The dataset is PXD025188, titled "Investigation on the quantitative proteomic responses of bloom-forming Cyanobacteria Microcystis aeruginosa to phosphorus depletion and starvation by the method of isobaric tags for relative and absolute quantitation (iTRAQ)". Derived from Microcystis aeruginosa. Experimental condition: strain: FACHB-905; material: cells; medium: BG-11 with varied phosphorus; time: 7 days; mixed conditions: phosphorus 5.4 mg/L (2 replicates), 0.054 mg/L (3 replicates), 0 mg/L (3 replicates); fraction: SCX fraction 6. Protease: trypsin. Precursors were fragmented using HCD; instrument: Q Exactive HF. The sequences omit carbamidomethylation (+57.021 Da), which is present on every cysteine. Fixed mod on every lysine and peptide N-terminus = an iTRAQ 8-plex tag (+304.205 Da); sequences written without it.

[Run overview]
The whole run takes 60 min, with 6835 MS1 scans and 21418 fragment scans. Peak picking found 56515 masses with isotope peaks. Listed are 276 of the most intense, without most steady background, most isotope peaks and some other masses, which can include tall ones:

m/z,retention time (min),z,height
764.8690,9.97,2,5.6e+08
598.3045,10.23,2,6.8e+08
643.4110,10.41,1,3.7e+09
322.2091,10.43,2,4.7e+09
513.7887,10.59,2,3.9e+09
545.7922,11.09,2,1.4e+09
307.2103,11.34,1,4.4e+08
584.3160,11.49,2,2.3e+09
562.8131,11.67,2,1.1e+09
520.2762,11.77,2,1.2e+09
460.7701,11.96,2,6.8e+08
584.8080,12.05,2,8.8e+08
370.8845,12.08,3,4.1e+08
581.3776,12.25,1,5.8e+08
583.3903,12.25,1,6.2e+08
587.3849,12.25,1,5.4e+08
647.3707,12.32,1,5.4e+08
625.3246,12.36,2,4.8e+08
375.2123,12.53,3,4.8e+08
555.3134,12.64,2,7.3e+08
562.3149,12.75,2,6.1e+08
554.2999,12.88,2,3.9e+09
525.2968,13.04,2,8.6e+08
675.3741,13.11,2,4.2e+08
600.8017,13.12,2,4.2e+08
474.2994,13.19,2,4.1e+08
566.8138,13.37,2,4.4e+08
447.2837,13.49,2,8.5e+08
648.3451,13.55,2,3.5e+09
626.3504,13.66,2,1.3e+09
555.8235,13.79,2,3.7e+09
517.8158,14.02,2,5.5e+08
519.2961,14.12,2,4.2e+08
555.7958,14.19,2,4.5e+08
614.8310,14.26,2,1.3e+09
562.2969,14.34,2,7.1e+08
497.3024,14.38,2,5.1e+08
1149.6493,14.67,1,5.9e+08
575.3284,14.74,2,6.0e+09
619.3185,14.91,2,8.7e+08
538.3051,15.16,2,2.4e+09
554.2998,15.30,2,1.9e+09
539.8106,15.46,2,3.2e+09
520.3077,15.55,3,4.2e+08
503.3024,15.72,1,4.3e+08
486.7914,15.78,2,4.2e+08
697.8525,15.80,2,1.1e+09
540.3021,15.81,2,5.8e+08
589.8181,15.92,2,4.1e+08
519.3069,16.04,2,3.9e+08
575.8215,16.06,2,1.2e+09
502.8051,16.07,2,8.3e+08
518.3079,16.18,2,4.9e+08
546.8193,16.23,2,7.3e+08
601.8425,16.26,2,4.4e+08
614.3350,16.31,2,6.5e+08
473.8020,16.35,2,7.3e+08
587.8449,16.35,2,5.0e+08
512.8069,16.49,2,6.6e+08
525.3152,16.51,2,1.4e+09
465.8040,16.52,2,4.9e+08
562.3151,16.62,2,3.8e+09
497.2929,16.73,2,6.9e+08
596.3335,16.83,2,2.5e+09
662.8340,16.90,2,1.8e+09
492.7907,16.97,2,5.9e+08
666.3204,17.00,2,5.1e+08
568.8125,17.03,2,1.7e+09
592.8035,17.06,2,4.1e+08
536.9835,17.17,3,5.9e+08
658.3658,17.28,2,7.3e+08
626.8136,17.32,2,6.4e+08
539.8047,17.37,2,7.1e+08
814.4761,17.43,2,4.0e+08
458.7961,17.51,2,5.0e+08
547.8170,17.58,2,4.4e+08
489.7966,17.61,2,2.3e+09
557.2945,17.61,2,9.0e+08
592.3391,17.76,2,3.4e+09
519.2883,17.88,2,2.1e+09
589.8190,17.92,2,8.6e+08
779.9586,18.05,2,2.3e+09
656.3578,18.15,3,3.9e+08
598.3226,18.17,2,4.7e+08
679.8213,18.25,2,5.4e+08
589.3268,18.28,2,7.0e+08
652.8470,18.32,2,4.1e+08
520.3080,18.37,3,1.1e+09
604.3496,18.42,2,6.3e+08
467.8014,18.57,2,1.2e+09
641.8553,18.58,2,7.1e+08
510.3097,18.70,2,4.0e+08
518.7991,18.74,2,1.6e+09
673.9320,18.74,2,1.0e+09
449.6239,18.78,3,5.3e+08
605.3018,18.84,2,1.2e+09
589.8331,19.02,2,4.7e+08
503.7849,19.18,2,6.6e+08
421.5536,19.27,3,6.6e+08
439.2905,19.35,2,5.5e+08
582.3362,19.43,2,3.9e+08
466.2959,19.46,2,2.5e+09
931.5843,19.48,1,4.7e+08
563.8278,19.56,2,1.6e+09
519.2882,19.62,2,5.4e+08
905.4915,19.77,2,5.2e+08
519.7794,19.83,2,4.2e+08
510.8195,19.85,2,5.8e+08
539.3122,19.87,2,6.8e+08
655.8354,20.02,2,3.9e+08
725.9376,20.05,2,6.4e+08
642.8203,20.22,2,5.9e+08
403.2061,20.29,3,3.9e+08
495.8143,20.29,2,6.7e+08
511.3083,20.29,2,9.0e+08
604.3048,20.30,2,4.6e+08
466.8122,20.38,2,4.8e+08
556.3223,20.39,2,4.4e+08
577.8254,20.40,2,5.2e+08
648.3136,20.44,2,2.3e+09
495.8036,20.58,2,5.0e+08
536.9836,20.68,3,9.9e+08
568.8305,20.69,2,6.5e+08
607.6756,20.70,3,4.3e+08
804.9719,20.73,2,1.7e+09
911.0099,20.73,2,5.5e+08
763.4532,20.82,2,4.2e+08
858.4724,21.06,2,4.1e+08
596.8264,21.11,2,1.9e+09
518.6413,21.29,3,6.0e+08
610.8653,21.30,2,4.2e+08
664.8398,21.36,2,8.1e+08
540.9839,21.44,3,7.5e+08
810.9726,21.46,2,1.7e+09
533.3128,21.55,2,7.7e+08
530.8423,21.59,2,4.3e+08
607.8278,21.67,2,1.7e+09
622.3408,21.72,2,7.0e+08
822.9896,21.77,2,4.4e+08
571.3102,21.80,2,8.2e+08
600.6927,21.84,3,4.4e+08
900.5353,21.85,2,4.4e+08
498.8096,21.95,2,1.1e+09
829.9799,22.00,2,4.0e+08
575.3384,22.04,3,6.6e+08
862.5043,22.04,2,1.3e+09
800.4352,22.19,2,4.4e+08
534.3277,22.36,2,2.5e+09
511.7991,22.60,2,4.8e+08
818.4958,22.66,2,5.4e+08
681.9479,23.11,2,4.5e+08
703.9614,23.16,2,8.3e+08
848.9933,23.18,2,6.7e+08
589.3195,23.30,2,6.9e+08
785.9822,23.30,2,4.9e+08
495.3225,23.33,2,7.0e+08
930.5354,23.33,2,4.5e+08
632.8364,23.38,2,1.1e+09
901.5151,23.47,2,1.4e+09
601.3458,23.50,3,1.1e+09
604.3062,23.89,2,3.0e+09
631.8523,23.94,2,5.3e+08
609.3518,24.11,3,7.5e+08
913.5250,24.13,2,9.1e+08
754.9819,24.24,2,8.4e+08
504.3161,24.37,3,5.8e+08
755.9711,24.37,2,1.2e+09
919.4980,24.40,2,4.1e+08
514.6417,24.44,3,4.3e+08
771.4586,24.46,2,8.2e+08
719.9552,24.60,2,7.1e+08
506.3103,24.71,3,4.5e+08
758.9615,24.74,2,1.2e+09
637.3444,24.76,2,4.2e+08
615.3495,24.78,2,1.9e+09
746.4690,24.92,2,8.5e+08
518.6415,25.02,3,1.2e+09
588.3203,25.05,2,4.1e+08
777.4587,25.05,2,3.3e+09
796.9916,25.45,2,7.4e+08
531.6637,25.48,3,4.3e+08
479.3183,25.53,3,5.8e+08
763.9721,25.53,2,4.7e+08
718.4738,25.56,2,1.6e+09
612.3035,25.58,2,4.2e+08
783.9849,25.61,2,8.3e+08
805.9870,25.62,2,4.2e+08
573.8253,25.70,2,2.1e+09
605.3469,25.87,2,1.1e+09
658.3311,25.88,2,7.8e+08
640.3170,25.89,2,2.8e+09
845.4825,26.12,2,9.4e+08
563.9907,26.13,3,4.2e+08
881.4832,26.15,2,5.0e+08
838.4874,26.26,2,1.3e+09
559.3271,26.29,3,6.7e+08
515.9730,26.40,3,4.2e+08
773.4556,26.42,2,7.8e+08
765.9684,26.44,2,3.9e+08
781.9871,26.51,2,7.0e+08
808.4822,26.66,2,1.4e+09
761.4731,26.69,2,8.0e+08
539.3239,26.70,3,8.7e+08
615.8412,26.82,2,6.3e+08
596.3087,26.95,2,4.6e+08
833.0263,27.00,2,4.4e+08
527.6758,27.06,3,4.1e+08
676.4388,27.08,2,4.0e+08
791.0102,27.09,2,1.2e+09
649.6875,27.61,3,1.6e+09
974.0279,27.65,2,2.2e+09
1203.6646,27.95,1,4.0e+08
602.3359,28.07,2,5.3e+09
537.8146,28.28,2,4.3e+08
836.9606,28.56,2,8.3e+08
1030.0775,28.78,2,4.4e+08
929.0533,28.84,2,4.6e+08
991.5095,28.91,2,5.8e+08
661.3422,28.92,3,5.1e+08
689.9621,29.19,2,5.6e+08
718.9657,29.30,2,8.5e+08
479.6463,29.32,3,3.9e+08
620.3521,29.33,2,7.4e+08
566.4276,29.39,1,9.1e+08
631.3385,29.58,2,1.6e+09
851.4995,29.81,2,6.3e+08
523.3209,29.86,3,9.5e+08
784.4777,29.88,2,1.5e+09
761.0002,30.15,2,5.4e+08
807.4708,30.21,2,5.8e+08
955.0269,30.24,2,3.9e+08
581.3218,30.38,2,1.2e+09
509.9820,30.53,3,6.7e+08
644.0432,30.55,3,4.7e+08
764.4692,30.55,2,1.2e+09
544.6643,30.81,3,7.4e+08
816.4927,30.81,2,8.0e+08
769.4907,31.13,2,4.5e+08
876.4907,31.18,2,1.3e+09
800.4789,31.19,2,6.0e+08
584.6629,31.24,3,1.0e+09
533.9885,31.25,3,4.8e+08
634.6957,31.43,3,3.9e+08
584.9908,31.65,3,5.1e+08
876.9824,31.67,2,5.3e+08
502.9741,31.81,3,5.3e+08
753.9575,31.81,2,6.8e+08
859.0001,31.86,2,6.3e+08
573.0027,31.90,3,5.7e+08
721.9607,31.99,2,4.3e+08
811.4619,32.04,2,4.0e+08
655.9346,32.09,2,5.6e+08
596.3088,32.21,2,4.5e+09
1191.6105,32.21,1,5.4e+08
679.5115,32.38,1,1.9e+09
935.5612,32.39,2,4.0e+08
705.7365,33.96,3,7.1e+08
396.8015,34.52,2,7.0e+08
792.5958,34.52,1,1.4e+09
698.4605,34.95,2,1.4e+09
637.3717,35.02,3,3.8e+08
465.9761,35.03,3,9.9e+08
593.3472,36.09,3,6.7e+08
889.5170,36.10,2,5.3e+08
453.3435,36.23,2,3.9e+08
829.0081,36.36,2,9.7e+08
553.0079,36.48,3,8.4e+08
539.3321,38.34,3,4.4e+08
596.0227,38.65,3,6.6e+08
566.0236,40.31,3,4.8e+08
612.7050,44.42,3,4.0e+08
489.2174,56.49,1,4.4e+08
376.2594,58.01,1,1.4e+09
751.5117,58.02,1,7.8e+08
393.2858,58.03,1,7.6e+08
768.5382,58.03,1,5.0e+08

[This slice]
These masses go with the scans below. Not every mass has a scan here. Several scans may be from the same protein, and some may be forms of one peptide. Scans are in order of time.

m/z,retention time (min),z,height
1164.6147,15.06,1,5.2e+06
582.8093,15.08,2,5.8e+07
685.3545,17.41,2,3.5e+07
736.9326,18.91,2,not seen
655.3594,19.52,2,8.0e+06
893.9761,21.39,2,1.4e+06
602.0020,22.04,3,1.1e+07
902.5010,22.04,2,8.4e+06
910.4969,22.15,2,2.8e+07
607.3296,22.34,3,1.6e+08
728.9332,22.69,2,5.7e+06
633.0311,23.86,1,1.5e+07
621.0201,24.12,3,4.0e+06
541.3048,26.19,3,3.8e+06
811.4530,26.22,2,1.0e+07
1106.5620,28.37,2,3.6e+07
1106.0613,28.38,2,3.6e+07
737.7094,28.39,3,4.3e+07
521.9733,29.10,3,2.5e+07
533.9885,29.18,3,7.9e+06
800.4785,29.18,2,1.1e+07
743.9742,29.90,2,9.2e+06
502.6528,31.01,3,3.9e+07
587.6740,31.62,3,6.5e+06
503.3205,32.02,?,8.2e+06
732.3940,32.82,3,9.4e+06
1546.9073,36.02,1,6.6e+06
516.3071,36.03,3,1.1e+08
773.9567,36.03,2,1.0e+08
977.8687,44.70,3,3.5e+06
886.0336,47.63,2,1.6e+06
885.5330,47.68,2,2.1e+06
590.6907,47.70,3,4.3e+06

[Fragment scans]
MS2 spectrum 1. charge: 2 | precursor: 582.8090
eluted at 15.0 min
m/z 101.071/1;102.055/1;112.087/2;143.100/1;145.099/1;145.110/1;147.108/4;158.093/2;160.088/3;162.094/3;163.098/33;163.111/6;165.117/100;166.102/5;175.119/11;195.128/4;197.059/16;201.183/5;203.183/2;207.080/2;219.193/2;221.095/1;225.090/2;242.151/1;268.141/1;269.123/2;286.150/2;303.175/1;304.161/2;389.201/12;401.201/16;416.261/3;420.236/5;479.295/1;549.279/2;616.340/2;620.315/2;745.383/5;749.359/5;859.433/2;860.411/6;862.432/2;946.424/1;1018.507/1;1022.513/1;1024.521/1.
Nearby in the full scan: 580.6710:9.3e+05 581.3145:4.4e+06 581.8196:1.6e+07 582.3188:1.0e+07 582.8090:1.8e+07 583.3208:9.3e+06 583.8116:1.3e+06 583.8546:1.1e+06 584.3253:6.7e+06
Peptide: DEAELQR - 90%
Source protein: 1-deoxy-D-xylulose-5-phosphate synthase (dxs, B0JL88)
Explained peaks:
y1 175.119
b1 420.236
y6 745.383
b4 749.359
y3 416.261
y2-NH3 286.150
y1-NH3 158.093
y5 616.340
b3 620.315
b2 549.279
b5 862.432
imm R-NH3 112.087
imm Q 101.071
imm E 102.055
y2 303.175

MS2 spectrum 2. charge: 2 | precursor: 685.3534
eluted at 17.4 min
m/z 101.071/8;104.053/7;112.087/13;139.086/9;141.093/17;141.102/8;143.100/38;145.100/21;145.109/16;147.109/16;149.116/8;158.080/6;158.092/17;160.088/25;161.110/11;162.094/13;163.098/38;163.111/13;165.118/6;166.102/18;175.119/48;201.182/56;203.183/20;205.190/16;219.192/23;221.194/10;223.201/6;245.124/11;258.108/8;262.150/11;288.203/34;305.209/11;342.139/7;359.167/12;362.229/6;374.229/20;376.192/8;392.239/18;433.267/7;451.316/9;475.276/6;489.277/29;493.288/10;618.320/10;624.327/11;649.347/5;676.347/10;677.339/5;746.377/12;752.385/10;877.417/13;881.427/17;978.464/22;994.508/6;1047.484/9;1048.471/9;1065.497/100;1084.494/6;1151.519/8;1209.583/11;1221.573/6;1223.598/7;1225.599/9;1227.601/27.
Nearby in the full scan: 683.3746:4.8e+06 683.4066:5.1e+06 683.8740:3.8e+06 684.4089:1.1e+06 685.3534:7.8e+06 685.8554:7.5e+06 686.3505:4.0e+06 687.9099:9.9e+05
Peptide: STMQELNSR - 99%
Source protein: Keratin, type I cytoskeletal 9 (KRT9, P35527, Homo sapiens) (or a close relative), a common contaminant
Explained peaks:
y1 175.119
y4 489.277
y8 978.464
b1 392.239
y1-NH3 158.092
b5 881.427
y7 877.417
imm R-NH3 112.087
y3-NH3 359.167
y6 746.377
b3 624.327
y2 262.150
whole tag 305.209
y2-NH3 245.124
b2 493.288
y5 618.320
b4 752.385
precursor-H2O^2 676.347
y3 376.192
imm Q 101.071
imm M 104.053
b2-H2O 475.276
b6 994.508

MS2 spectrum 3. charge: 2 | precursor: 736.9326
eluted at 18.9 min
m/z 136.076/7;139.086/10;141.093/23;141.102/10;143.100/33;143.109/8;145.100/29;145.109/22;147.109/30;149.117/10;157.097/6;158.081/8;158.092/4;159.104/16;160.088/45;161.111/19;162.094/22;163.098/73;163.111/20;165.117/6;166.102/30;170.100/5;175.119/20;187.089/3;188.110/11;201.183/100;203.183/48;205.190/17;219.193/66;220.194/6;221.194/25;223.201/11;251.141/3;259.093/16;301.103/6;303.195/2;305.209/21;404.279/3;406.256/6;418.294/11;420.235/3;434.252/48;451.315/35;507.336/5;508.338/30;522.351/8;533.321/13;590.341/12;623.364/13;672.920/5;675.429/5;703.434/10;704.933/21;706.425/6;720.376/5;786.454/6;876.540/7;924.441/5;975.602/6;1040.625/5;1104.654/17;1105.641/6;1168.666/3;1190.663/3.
Peptide: EVGLM[+15.9949]TAK - 90%
Source protein: Light-independent protochlorophyllide reductase subunit B (chlB, B0JGE2)
Explained peaks:
b1 434.252
y1 451.315
whole tag 305.209
precursor-CH4SO^2 704.933
b2 533.321
b3 590.341
y2 522.351
y6-CH4SO 876.540
a1 406.256
y7-CH4SO 975.602

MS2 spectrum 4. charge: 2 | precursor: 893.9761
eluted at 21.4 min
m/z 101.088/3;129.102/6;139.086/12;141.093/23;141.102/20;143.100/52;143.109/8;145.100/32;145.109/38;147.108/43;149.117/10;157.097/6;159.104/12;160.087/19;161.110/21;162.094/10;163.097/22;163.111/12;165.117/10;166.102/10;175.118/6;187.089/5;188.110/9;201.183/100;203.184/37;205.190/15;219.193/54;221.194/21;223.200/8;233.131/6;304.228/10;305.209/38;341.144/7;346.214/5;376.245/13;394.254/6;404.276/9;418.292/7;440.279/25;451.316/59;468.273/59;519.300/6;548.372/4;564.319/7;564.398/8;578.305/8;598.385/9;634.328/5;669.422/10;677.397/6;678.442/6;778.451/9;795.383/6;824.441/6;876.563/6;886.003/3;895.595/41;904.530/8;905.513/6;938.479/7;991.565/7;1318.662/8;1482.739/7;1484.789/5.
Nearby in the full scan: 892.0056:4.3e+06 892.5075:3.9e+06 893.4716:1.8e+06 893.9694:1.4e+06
Peptide: YPDDSPENLK at M+1 - 99%
Source protein: Thioredoxin domain-containing protein (MAE_59730, B0JJ87)
Explained peaks:
y1 451.316
b1 468.273
whole tag 305.209
a1 440.279
y5 904.530
y2 564.398
y9 1318.662
y6 991.565
b4 795.383
y3 678.442

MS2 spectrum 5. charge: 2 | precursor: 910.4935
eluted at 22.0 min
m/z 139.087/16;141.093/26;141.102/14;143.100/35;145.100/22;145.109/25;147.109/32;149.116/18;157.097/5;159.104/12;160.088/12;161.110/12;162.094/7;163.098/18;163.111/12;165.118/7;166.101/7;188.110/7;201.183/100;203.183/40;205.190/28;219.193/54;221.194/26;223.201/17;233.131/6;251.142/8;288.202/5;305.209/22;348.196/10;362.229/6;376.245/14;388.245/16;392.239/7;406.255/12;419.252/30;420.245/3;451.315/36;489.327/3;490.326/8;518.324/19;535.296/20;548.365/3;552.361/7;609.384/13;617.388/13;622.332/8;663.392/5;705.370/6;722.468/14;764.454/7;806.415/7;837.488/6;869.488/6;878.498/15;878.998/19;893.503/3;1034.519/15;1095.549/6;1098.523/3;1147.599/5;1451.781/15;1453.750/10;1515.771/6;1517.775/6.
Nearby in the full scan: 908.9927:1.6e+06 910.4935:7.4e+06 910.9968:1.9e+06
Peptide: TESTM[+15.9949]LDLGTK - 99%
Source protein: Thioredoxin domain-containing protein (MAE_59730, B0JJ87)
Explained peaks:
y1 451.315
y5^2 419.252
whole tag 305.209
b2 535.296
precursor-CH4SO^2 13C 878.998
b7-CH4SO 1034.519
precursor-CH4SO^2 878.498
y4 722.468
y3 609.384
b1 406.255
b3 622.332
y2 552.361
b5-CH4SO 806.415
b4-H2O 705.370
y5 837.488
b7 1098.523

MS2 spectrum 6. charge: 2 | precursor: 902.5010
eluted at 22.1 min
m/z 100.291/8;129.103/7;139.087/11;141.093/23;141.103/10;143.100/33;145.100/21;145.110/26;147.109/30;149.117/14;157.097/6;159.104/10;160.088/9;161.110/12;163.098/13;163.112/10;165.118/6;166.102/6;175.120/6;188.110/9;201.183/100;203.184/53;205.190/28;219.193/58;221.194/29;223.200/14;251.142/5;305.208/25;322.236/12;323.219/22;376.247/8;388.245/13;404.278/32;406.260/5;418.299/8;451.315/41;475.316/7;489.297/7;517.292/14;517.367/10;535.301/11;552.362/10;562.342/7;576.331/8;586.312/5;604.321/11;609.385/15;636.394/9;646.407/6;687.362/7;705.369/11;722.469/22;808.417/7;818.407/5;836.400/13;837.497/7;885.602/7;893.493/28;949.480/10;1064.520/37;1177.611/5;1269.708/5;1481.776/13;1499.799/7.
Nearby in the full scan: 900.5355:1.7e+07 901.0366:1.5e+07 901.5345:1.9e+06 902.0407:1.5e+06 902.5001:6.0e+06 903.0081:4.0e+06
Compared with scan 5, this peptide measures about 15.99 Da lighter. Recurring here: scan 5's b1, b2, y1, y2, y3, y4 and y5.
Peptide: TESTMLDLGTK - 99%
Source protein: Thioredoxin domain-containing protein (MAE_59730, B0JJ87)
Explained peaks:
y1 451.315
b7-H2O 1064.520
precursor-H2O^2 893.493
y4 722.469
y3 609.385
b2-H2O 517.292
b5-H2O 836.400
b3-H2O 604.321
b4-H2O 705.369
b2 535.301
b6-H2O 949.480
y2 552.362
y5 837.497
b8-H2O 1177.611
y9 1269.708
b1 406.260

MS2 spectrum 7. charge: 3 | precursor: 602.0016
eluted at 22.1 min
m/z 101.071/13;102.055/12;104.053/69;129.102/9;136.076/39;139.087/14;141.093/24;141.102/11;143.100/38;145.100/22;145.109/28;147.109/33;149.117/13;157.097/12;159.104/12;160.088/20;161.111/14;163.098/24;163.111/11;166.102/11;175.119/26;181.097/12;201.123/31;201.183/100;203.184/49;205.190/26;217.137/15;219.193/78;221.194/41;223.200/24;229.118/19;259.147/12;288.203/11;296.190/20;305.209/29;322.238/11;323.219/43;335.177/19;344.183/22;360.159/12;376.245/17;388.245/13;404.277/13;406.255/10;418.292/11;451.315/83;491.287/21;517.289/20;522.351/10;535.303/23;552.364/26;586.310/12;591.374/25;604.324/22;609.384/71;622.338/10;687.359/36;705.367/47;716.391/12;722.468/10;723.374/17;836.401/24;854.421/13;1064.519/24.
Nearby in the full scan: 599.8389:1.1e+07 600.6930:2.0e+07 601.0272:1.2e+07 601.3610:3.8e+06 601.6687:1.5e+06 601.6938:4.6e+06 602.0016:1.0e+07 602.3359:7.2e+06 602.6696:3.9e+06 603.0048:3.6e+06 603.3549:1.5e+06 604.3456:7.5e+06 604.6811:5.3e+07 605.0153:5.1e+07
Same neutral mass as scan 6, in a different charge state and at about the same time. The peaks in common include scan 6's b1, b2, y1, y2, y3 and y4.
Peptide: TESTMLDLGTK - 99%
Source protein: Thioredoxin domain-containing protein (MAE_59730, B0JJ87)
Explained peaks:
y1 451.315
y3 609.384
imm M 104.053
b4-H2O 705.367
whole tag 305.209
y2 552.364
y3-H2O 591.374
b7-H2O 1064.519
b5-H2O 836.401
b2 535.303
b3-H2O 604.324
b2-H2O 517.289
y3-H2O^2 296.190
b4 723.374
b5 854.421
internal-MLD 360.159
imm E 102.055
b1 406.255
b3 622.338
y4 722.468

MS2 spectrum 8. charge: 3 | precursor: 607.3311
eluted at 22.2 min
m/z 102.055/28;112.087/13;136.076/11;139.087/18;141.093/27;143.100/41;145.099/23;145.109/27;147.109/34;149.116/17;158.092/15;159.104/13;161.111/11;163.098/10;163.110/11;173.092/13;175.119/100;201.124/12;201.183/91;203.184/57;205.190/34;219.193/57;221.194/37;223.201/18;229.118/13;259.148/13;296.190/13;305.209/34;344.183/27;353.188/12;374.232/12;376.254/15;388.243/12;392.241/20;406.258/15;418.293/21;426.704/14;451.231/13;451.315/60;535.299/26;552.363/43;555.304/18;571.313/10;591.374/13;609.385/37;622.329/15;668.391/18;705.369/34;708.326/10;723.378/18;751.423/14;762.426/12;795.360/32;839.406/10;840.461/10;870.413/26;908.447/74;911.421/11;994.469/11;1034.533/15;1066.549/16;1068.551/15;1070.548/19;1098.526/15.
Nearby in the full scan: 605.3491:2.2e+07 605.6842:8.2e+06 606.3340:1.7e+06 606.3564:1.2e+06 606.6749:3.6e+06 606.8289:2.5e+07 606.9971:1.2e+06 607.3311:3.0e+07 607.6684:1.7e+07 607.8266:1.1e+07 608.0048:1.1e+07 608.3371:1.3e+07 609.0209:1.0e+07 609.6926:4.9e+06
Same neutral mass as scan 5, at another charge and at about the same time. The peaks in common include scan 5's b1, b2, b3, b7, y1, y2 and y3.
Peptide: TESTM[+15.9949]LDLGTK - 99%
Source protein: Thioredoxin domain-containing protein (MAE_59730, B0JJ87)
Explained peaks:
y1 451.315
y2 552.363
y3 609.385
whole tag 305.209
b4-H2O 705.369
imm E 102.055
b5 870.413
b2 535.299
b4 723.378
b3 622.329
b7 1098.526
b1 406.258
y3-H2O^2 296.190
y3-H2O 591.374

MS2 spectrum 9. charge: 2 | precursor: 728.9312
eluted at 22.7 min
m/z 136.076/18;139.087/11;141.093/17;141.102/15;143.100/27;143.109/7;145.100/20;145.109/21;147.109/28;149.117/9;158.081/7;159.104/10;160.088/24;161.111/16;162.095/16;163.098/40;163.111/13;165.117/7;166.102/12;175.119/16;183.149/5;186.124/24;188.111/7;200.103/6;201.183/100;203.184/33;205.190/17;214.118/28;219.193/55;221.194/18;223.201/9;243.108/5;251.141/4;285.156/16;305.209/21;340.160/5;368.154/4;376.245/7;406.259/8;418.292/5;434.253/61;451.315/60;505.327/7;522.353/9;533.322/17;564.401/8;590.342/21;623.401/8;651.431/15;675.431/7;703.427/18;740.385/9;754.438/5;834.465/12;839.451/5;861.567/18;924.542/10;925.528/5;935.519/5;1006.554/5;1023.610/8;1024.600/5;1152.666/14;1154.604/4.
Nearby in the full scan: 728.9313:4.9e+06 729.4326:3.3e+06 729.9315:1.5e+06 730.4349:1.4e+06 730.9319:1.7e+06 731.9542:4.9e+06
Relative to scan 3, this peptide measures about 16.00 Da lighter. Shared peaks include scan 3's b1, b2, b3, y1 and y2.
Peptide: EVGLMTAK - 99%
Source protein: Light-independent protochlorophyllide reductase subunit B (chlB, B0JGE2)
Explained peaks:
b1 434.253
y1 451.315
b3 590.342
whole tag 305.209
b4 703.427
b2 533.322
b5 834.465
y6 924.542
y2 522.353
y3 623.401
y7 1023.610
a1 406.259
a4 675.431
a2 505.327
b6 935.519
y4 754.438
b7 1006.554

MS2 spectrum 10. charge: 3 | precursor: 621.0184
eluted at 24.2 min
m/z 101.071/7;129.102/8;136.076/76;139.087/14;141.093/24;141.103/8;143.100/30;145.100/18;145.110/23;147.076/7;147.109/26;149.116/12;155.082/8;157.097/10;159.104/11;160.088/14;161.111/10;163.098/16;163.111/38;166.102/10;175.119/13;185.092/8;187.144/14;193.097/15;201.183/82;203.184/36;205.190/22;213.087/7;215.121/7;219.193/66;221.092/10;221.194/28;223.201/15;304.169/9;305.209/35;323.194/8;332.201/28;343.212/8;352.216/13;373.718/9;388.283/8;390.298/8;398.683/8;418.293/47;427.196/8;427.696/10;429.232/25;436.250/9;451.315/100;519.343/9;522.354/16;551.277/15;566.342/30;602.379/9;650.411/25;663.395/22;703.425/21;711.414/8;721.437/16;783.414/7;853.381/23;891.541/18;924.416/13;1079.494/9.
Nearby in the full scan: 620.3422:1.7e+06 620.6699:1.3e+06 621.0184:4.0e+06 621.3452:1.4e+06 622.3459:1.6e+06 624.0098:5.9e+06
Peptide: ITTTIGYGSPN[+0.9840]K - 99%
Source protein: Transketolase (MAE_14970, B0JUD1)
Explained peaks:
y1 451.315
imm Y 136.076
b1 418.293
whole tag 305.209
y2 566.342
y3^2 332.201
y3 663.395
b4-H2O 703.425
b6 891.541
b4 721.437
b3-H2O 602.379
b2 519.343
a1 390.298

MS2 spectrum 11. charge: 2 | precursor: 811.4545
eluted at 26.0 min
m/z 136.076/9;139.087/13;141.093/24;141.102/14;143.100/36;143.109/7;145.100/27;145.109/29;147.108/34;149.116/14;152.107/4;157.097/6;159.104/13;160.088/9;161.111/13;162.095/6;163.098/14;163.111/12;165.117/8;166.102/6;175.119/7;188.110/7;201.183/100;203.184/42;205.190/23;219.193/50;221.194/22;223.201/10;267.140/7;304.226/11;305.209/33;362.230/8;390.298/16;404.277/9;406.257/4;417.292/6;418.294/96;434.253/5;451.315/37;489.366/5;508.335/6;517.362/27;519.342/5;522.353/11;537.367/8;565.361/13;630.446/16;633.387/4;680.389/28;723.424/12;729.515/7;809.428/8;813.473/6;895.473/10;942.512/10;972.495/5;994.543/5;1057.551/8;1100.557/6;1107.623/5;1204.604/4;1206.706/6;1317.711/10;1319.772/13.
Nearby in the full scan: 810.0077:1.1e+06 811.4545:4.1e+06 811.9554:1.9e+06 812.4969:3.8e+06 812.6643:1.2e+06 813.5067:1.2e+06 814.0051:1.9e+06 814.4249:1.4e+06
Peptide: LFN[+0.9840]EYQAK - 99%
Source protein: Transketolase (MAE_14970, B0JUD1)
Explained peaks:
b1 418.294
y1 451.315
whole tag 305.209
b3 680.389
a1 390.298
b2 565.361
y2 522.353
y5 942.512
imm Y 136.076
b4 809.428
a2 537.367
y6 1057.551
b6 1100.557
y4 813.473
b5 972.495
y7 1204.604
y3-NH3 633.387

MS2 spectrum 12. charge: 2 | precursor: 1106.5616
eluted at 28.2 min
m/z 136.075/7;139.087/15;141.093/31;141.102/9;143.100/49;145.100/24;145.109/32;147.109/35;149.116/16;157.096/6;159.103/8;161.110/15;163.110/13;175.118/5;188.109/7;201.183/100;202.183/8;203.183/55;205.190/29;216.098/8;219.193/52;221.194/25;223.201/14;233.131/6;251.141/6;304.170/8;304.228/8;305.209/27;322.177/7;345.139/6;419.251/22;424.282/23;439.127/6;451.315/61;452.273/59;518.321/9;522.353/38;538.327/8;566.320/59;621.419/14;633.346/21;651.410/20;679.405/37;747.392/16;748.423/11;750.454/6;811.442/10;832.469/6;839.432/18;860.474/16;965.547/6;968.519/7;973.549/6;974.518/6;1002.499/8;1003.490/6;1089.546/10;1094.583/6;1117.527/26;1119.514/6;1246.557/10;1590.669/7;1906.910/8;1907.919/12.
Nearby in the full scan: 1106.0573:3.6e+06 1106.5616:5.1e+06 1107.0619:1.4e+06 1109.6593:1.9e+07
Peptide: FNLCYDESQEVAK at M+1 - 99%
Source protein: Thioredoxin domain-containing protein (MAE_59730, B0JJ87)
Explained peaks:
y1 451.315
b1 452.273
b2 566.320
y2 522.353
b3 679.405
whole tag 305.209
b6 1117.527
a1 424.282
a3 651.410
b4 839.432
y3 621.419
b7 1246.557
a4 811.442
a2 538.327
b5 1002.499
b10 1590.669
imm Y 136.075
y7 1094.583
internal-CYD 439.127
y6 965.547
internal-ESQ 345.139
y4 750.454

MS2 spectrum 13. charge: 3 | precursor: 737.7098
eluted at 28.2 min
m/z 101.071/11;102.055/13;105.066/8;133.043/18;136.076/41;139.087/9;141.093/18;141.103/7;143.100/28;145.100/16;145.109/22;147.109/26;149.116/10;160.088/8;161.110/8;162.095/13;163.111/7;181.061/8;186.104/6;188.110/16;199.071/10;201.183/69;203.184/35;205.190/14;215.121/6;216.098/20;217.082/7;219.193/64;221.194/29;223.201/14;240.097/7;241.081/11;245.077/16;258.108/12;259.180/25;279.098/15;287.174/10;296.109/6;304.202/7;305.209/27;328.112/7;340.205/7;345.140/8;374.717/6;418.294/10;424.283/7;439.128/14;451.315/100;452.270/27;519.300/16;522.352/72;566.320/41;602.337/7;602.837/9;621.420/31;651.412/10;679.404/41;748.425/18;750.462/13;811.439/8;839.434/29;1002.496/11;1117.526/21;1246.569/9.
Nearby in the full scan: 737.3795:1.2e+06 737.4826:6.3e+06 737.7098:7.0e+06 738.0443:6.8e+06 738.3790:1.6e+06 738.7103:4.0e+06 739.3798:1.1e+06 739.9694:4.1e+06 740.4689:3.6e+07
Peptide: FNLCYDESQEVAK - 99%
Source protein: Thioredoxin domain-containing protein (MAE_59730, B0JJ87)
Explained peaks:
y1 451.315
y2 522.352
b2 566.320
imm Y 136.076
b3 679.404
y3 621.420
b4 839.434
whole tag 305.209
b6 1117.526
imm C(cam) 133.043
internal-CYD 439.128
y4 750.462
imm E 102.055
b5 1002.496
imm Q 101.071
a3 651.412
b7 1246.569
a4 811.439
internal-ESQ 345.140
a1 424.283

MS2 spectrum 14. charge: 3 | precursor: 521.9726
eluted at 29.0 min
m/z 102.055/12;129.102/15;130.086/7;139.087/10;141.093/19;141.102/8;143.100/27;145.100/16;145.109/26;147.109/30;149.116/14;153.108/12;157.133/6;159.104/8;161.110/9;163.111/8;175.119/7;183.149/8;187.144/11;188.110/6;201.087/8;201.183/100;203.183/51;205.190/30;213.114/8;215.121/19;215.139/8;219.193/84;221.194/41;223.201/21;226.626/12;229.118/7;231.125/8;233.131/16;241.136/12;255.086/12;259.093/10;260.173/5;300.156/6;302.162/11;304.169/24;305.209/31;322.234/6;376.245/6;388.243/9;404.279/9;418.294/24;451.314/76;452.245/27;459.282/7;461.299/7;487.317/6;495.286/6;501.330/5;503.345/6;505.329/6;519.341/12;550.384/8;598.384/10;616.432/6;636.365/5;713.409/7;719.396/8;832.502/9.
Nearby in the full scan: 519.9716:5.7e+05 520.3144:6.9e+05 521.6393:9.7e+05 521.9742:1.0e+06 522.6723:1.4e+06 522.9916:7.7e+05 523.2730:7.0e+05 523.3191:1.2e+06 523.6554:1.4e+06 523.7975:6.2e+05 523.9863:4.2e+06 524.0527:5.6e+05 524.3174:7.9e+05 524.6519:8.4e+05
Peptide: M[+15.9949]AITLDFK at M+1 - 65%
Source protein: Thioredoxin domain-containing protein (MAE_59730, B0JJ87), if the peptide is right
Explained peaks:
y1 451.314
whole tag 305.209
b1 452.245
y2 598.384
b4-H2O 719.396
b2-CH4SO 459.282
y3 713.409
a2 495.286
b3 636.365

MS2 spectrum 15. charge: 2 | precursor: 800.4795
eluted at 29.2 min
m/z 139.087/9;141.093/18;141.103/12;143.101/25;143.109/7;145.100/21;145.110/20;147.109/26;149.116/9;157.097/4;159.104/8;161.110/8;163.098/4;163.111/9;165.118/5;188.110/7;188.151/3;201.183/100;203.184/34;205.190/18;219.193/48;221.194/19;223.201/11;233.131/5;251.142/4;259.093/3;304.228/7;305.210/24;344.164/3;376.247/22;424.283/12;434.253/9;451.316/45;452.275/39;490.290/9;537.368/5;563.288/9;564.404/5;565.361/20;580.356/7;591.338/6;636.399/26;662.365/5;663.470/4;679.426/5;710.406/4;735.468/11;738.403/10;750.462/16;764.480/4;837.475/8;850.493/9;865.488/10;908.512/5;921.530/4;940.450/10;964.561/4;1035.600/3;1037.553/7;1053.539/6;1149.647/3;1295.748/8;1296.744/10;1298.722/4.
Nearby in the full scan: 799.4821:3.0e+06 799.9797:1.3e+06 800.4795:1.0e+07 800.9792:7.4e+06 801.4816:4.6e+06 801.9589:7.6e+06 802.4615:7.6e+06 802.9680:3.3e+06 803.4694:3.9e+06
Peptide: FLAVDAVEK - 99%
Source protein: Transketolase (MAE_14970, B0JUD1)
Explained peaks:
y1 451.316
b1 452.275
b3 636.399
whole tag 305.210
b2 565.361
y4 750.462
a1 424.283
b4 735.468
y5 865.488
b5 850.493
y2 580.356
a2 537.368
y3 679.426
b6 921.530
y6 964.561
y7 1035.600
b8 1149.647

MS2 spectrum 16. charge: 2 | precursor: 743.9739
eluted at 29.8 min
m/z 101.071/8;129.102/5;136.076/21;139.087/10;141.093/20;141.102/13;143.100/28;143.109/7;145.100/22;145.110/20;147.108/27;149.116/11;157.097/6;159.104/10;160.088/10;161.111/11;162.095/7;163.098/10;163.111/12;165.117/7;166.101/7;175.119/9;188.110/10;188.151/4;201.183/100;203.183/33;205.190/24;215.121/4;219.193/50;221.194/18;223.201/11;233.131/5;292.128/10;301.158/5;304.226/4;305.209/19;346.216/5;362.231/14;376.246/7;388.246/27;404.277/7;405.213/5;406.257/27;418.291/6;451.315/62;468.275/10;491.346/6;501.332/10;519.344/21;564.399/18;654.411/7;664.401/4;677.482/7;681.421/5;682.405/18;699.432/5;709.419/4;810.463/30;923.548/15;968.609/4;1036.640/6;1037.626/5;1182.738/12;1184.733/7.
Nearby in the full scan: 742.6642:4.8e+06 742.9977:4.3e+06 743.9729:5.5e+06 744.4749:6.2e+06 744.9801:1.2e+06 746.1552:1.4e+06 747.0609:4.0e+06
Peptide: TLYQIIK - 99%
Source protein: Light-independent protochlorophyllide reductase subunit B (chlB, B0JGE2)
Explained peaks:
y1 451.315
b4 810.463
b1 406.257
b2 519.344
imm Y 136.076
whole tag 305.209
b3 682.405
y2 564.399
b5 923.548
b2-H2O 501.332
imm Q 101.071
y3 677.482
a3 654.411
b6 1036.640
a2 491.346
internal-LYQ 405.213
y5 968.609
b3-H2O 664.401

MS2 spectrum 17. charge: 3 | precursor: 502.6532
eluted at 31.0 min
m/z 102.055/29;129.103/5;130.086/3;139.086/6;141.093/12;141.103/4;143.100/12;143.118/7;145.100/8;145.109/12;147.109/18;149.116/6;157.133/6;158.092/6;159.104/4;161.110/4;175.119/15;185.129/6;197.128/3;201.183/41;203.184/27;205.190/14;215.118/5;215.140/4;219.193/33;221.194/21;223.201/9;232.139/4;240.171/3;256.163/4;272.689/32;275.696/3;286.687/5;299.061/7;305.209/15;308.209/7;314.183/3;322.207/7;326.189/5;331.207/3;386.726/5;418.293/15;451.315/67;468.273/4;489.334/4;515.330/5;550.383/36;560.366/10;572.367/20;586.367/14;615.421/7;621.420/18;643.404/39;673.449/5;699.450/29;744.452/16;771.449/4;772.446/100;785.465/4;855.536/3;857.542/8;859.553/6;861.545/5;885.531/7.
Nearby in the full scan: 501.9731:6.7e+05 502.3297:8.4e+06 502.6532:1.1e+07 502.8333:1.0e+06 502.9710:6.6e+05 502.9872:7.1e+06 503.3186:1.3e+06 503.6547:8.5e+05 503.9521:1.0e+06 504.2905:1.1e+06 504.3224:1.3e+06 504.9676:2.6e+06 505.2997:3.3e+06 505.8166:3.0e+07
Peptide: QPLLEAVK - 35%; or QPLELAVK - 5%
Source protein: DUF2281 domain-containing protein (MAE_08770, B0JQP0), if the peptide is right
Explained peaks (first sequence):
y1 451.315
b3 643.404
y2 550.383
imm E 102.055
y3 621.420
whole tag 305.209
b5 885.531
y2^2 275.696

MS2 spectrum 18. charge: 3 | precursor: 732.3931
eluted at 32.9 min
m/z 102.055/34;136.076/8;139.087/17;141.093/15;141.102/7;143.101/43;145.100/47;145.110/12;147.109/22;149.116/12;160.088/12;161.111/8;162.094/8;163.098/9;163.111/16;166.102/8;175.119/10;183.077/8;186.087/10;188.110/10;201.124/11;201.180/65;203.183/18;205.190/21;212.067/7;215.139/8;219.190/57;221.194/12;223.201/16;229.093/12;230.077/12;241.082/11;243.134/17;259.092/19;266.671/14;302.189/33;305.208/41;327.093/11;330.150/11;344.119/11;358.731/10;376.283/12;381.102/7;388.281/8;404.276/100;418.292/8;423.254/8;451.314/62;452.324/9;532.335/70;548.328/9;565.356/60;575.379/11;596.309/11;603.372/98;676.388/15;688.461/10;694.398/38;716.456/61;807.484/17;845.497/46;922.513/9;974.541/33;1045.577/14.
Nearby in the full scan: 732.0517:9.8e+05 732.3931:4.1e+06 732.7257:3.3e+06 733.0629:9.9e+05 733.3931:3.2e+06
Peptide: VQALEEANNDLENK - 99%
Source protein: Keratin, type I cytoskeletal 9 (KRT9, P35527, Homo sapiens) (or a close relative), a common contaminant
Explained peaks:
b1 404.276
b3 603.372
b2 532.335
y1 451.314
b4 716.456
y2 565.356
b5 845.497
whole tag 305.208
y3 694.398
imm E 102.055
b6 974.541
internal-EE 259.092
y4 807.484
internal-LE 243.134
y3-H2O 676.388
b7 1045.577
internal-ND 230.077
a1 376.283
internal-NN 229.093
internal-NND 344.119
a3 575.379
internal-EE-H2O 241.082
internal-AN 186.087
a4 688.461
y5 922.513
y2-NH3 548.328
internal-LE-CO 215.139

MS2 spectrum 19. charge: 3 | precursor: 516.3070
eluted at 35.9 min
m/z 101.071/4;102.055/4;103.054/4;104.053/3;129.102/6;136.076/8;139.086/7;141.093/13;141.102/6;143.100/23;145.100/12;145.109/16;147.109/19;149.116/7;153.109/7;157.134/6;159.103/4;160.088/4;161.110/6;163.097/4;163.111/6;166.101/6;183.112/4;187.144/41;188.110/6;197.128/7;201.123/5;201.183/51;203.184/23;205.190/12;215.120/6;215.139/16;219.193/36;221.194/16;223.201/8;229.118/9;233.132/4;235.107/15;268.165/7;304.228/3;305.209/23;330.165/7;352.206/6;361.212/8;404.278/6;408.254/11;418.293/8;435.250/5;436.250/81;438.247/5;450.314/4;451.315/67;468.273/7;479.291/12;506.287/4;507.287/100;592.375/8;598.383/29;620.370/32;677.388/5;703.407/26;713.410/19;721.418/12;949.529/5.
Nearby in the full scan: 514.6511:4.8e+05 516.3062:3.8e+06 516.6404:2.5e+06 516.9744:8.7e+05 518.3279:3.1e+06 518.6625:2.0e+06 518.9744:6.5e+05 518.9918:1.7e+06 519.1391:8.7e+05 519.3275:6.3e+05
Peptide: MAITLDFK - 99%
Source protein: Thioredoxin domain-containing protein (MAE_59730, B0JJ87)
Explained peaks:
b2 507.287
b1 436.250
y1 451.315
internal-IT-CO 187.144
b3 620.370
y2 598.383
b4-H2O 703.407
whole tag 305.209
y3 713.410
internal-IT 215.139
b4 721.418
a2 479.291
a1 408.254
internal-LD 229.118
a3 592.375
internal-IT-H2O 197.128
internal-TLD 330.165
b6 949.529
internal-LD-CO 201.123
imm M 104.053

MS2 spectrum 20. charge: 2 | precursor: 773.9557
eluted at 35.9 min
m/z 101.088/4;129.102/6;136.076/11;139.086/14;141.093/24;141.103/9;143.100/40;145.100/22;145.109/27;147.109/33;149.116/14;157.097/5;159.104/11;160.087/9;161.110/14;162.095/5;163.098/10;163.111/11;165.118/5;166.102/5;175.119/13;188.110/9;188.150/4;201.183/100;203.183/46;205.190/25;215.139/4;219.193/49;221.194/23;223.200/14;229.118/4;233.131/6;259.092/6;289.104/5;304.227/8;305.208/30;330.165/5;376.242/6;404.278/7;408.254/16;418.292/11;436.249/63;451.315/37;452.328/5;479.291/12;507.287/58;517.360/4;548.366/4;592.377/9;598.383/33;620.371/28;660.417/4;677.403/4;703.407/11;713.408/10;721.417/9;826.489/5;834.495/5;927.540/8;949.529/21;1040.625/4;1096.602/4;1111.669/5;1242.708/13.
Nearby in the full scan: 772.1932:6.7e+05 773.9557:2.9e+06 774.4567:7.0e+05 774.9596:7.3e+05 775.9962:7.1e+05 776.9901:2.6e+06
The same neutral mass as scan 19, at another charge and at about the same time. Recurring here: scan 19's b1, b2, b3, b4, b6, y1, y2 and y3.
Peptide: MAITLDFK - 99%
Source protein: Thioredoxin domain-containing protein (MAE_59730, B0JJ87)
Explained peaks:
b1 436.249
b2 507.287
y1 451.315
y2 598.383
whole tag 305.208
b3 620.371
b6 949.529
a1 408.254
a2 479.291
b4-H2O 703.407
y3 713.408
b4 721.417
a3 592.377
y5 927.540
internal-TLD 330.165
b5 834.495
y4 826.489
y7 1111.669
y6 1040.625
b7 1096.602

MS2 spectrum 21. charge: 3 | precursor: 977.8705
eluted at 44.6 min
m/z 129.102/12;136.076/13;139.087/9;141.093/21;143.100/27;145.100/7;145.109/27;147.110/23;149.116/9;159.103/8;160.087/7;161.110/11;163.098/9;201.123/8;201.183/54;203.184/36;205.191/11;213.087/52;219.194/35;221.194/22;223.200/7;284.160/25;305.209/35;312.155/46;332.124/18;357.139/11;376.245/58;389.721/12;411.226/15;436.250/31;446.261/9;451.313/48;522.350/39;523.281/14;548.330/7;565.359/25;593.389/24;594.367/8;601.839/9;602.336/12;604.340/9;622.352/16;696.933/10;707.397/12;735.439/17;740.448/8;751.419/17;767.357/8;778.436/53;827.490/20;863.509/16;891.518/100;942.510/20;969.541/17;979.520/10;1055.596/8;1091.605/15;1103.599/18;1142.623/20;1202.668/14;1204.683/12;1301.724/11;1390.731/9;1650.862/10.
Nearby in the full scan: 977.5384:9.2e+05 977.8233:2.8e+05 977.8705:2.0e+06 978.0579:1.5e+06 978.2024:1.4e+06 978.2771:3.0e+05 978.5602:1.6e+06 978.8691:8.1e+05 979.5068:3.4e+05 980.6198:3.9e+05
Peptide: APSFALPDVVSGETISLDSFAAK at M+1 - 99%
Source protein: Thioredoxin domain-containing protein (MAE_59730, B0JJ87)
Explained peaks:
b6 891.518
b1 376.245
b5 778.436
y1 451.313
internal-PDV 312.155
y2 522.350
whole tag 305.209
y3 593.389
y6 942.510
y8 1142.623
y5 827.490
b8 1103.599
b9 1202.668
b4 707.397
b10 1301.724
y4 740.448
y7 1055.596

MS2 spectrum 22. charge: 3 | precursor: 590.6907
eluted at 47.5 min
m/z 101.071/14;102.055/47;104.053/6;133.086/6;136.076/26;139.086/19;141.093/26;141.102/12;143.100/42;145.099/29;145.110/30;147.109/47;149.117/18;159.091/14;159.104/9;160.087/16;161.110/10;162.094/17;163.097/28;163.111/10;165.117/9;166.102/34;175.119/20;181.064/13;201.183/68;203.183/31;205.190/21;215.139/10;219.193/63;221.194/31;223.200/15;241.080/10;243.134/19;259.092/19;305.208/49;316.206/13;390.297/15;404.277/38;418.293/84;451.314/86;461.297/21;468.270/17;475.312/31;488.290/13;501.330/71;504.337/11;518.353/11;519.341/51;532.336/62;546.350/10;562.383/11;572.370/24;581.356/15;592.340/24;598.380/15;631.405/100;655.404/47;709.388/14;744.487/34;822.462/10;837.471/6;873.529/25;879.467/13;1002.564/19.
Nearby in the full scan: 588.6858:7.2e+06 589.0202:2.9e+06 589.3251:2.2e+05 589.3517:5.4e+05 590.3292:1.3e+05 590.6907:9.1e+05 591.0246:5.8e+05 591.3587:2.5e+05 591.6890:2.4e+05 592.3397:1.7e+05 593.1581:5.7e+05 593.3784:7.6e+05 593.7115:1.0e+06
Peptide: VGAVIEELGFK - 99%
Source protein: 1-deoxy-D-xylulose-5-phosphate synthase (dxs, B0JL88)
Explained peaks:
b4 631.405
y1 451.314
b3 532.336
whole tag 305.208
imm E 102.055
y3 655.404
b1 404.277
b5 744.487
b6 873.529
b2 461.297
b7 1002.564
y2-NH3 581.356
y2 598.380
a3 504.337

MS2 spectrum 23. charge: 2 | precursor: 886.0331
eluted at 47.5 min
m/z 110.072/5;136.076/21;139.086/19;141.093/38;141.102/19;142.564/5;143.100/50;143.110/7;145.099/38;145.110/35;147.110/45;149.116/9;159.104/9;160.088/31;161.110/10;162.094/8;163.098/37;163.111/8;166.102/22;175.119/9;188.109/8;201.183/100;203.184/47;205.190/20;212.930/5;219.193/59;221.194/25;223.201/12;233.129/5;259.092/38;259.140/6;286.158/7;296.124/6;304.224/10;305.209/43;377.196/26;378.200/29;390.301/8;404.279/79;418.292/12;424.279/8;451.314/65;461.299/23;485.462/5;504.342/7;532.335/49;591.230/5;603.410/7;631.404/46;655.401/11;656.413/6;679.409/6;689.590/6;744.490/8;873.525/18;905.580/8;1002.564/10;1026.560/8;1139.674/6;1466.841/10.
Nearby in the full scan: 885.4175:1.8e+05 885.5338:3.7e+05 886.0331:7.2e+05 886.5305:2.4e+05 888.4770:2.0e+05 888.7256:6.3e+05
Peptide: VGAVIEELGFK at M+1 - 99%
Source protein: 1-deoxy-D-xylulose-5-phosphate synthase (dxs, B0JL88)
Explained peaks:
b1 404.279
y1 451.314
b3 532.335
b4 631.404
whole tag 305.209
b2 461.299
b6 873.525
y3 655.401
b7 1002.564
b5 744.490
y6 1026.560
a3 504.342
a4 603.410

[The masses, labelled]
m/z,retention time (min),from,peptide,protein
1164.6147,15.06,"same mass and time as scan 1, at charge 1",DEAELQR,dxs
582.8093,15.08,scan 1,DEAELQR,dxs
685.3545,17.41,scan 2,STMQELNSR,"KRT9 of Homo sapiens (or a close relative), a contaminant"
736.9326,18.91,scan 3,EVGLM[+15.9949]TAK,chlB
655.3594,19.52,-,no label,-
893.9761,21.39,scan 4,YPDDSPENLK at M+1,Thioredoxin domain-containing protein (B0JJ87)
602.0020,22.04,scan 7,TESTMLDLGTK,Thioredoxin domain-containing protein (B0JJ87)
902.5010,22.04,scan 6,TESTMLDLGTK,Thioredoxin domain-containing protein (B0JJ87)
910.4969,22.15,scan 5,TESTM[+15.9949]LDLGTK,Thioredoxin domain-containing protein (B0JJ87)
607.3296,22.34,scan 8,TESTM[+15.9949]LDLGTK,Thioredoxin domain-containing protein (B0JJ87)
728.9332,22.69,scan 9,EVGLMTAK,chlB
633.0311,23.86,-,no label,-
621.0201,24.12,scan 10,ITTTIGYGSPN[+0.9840]K,Transketolase (B0JUD1)
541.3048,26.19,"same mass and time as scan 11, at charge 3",LFN[+0.9840]EYQAK,Transketolase (B0JUD1)
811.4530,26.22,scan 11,LFN[+0.9840]EYQAK,Transketolase (B0JUD1)
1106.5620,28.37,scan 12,FNLCYDESQEVAK at M+1,Thioredoxin domain-containing protein (B0JJ87)
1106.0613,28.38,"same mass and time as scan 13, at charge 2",FNLCYDESQEVAK,Thioredoxin domain-containing protein (B0JJ87)
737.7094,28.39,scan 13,FNLCYDESQEVAK,Thioredoxin domain-containing protein (B0JJ87)
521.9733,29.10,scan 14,M[+15.9949]AITLDFK at M+1 (uncertain),"Thioredoxin domain-containing protein (B0JJ87), if the peptide is right"
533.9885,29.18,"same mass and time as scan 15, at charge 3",FLAVDAVEK,Transketolase (B0JUD1)
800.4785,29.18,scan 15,FLAVDAVEK,Transketolase (B0JUD1)
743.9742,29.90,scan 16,TLYQIIK,chlB
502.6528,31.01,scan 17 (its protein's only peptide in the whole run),QPLLEAVK (only a guess),"DUF2281 domain-containing protein (B0JQP0), if the peptide is right (rests on one peptide)"
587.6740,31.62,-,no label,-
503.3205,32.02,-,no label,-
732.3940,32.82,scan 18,VQALEEANNDLENK,"KRT9 of Homo sapiens (or a close relative), a contaminant"
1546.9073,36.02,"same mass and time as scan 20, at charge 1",MAITLDFK,Thioredoxin domain-containing protein (B0JJ87)
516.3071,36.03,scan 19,MAITLDFK,Thioredoxin domain-containing protein (B0JJ87)
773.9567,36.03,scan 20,MAITLDFK,Thioredoxin domain-containing protein (B0JJ87)
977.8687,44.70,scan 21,APSFALPDVVSGETISLDSFAAK at M+1,Thioredoxin domain-containing protein (B0JJ87)
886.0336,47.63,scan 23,VGAVIEELGFK at M+1,dxs
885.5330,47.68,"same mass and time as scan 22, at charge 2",VGAVIEELGFK,dxs
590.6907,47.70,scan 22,VGAVIEELGFK,dxs

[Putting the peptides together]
- Scans 1, 22 and 23: 2 peptides of 1-deoxy-D-xylulose-5-phosphate synthase (dxs, B0JL88). These scans cover residues 238-248 and 453-459 of its 636 residues.
- Scans 2 and 18: 2 peptides of Keratin, type I cytoskeletal 9 (KRT9, P35527, Homo sapiens), a common contaminant. These scans cover residues 155-163 and 171-184 of its 623 residues.
- Scans 3, 9 and 16: 2 peptides of Light-independent protochlorophyllide reductase subunit B (chlB, B0JGE2). These scans cover residues 138-144 and 224-231 of its 508 residues.
- Scans 4, 5, 6, 7, 8, 12, 13, 19, 20 and 21: 5 peptides of Thioredoxin domain-containing protein (MAE_59730, B0JJ87). These scans cover residues 4-37, 84-93 and 95-115 of its 193 residues. Scan 14 may belong here too.
- Scans 10, 11 and 15: 3 peptides of Transketolase (MAE_14970, B0JUD1). These scans cover residues 18-26, 250-261 and 318-325 of its 668 residues.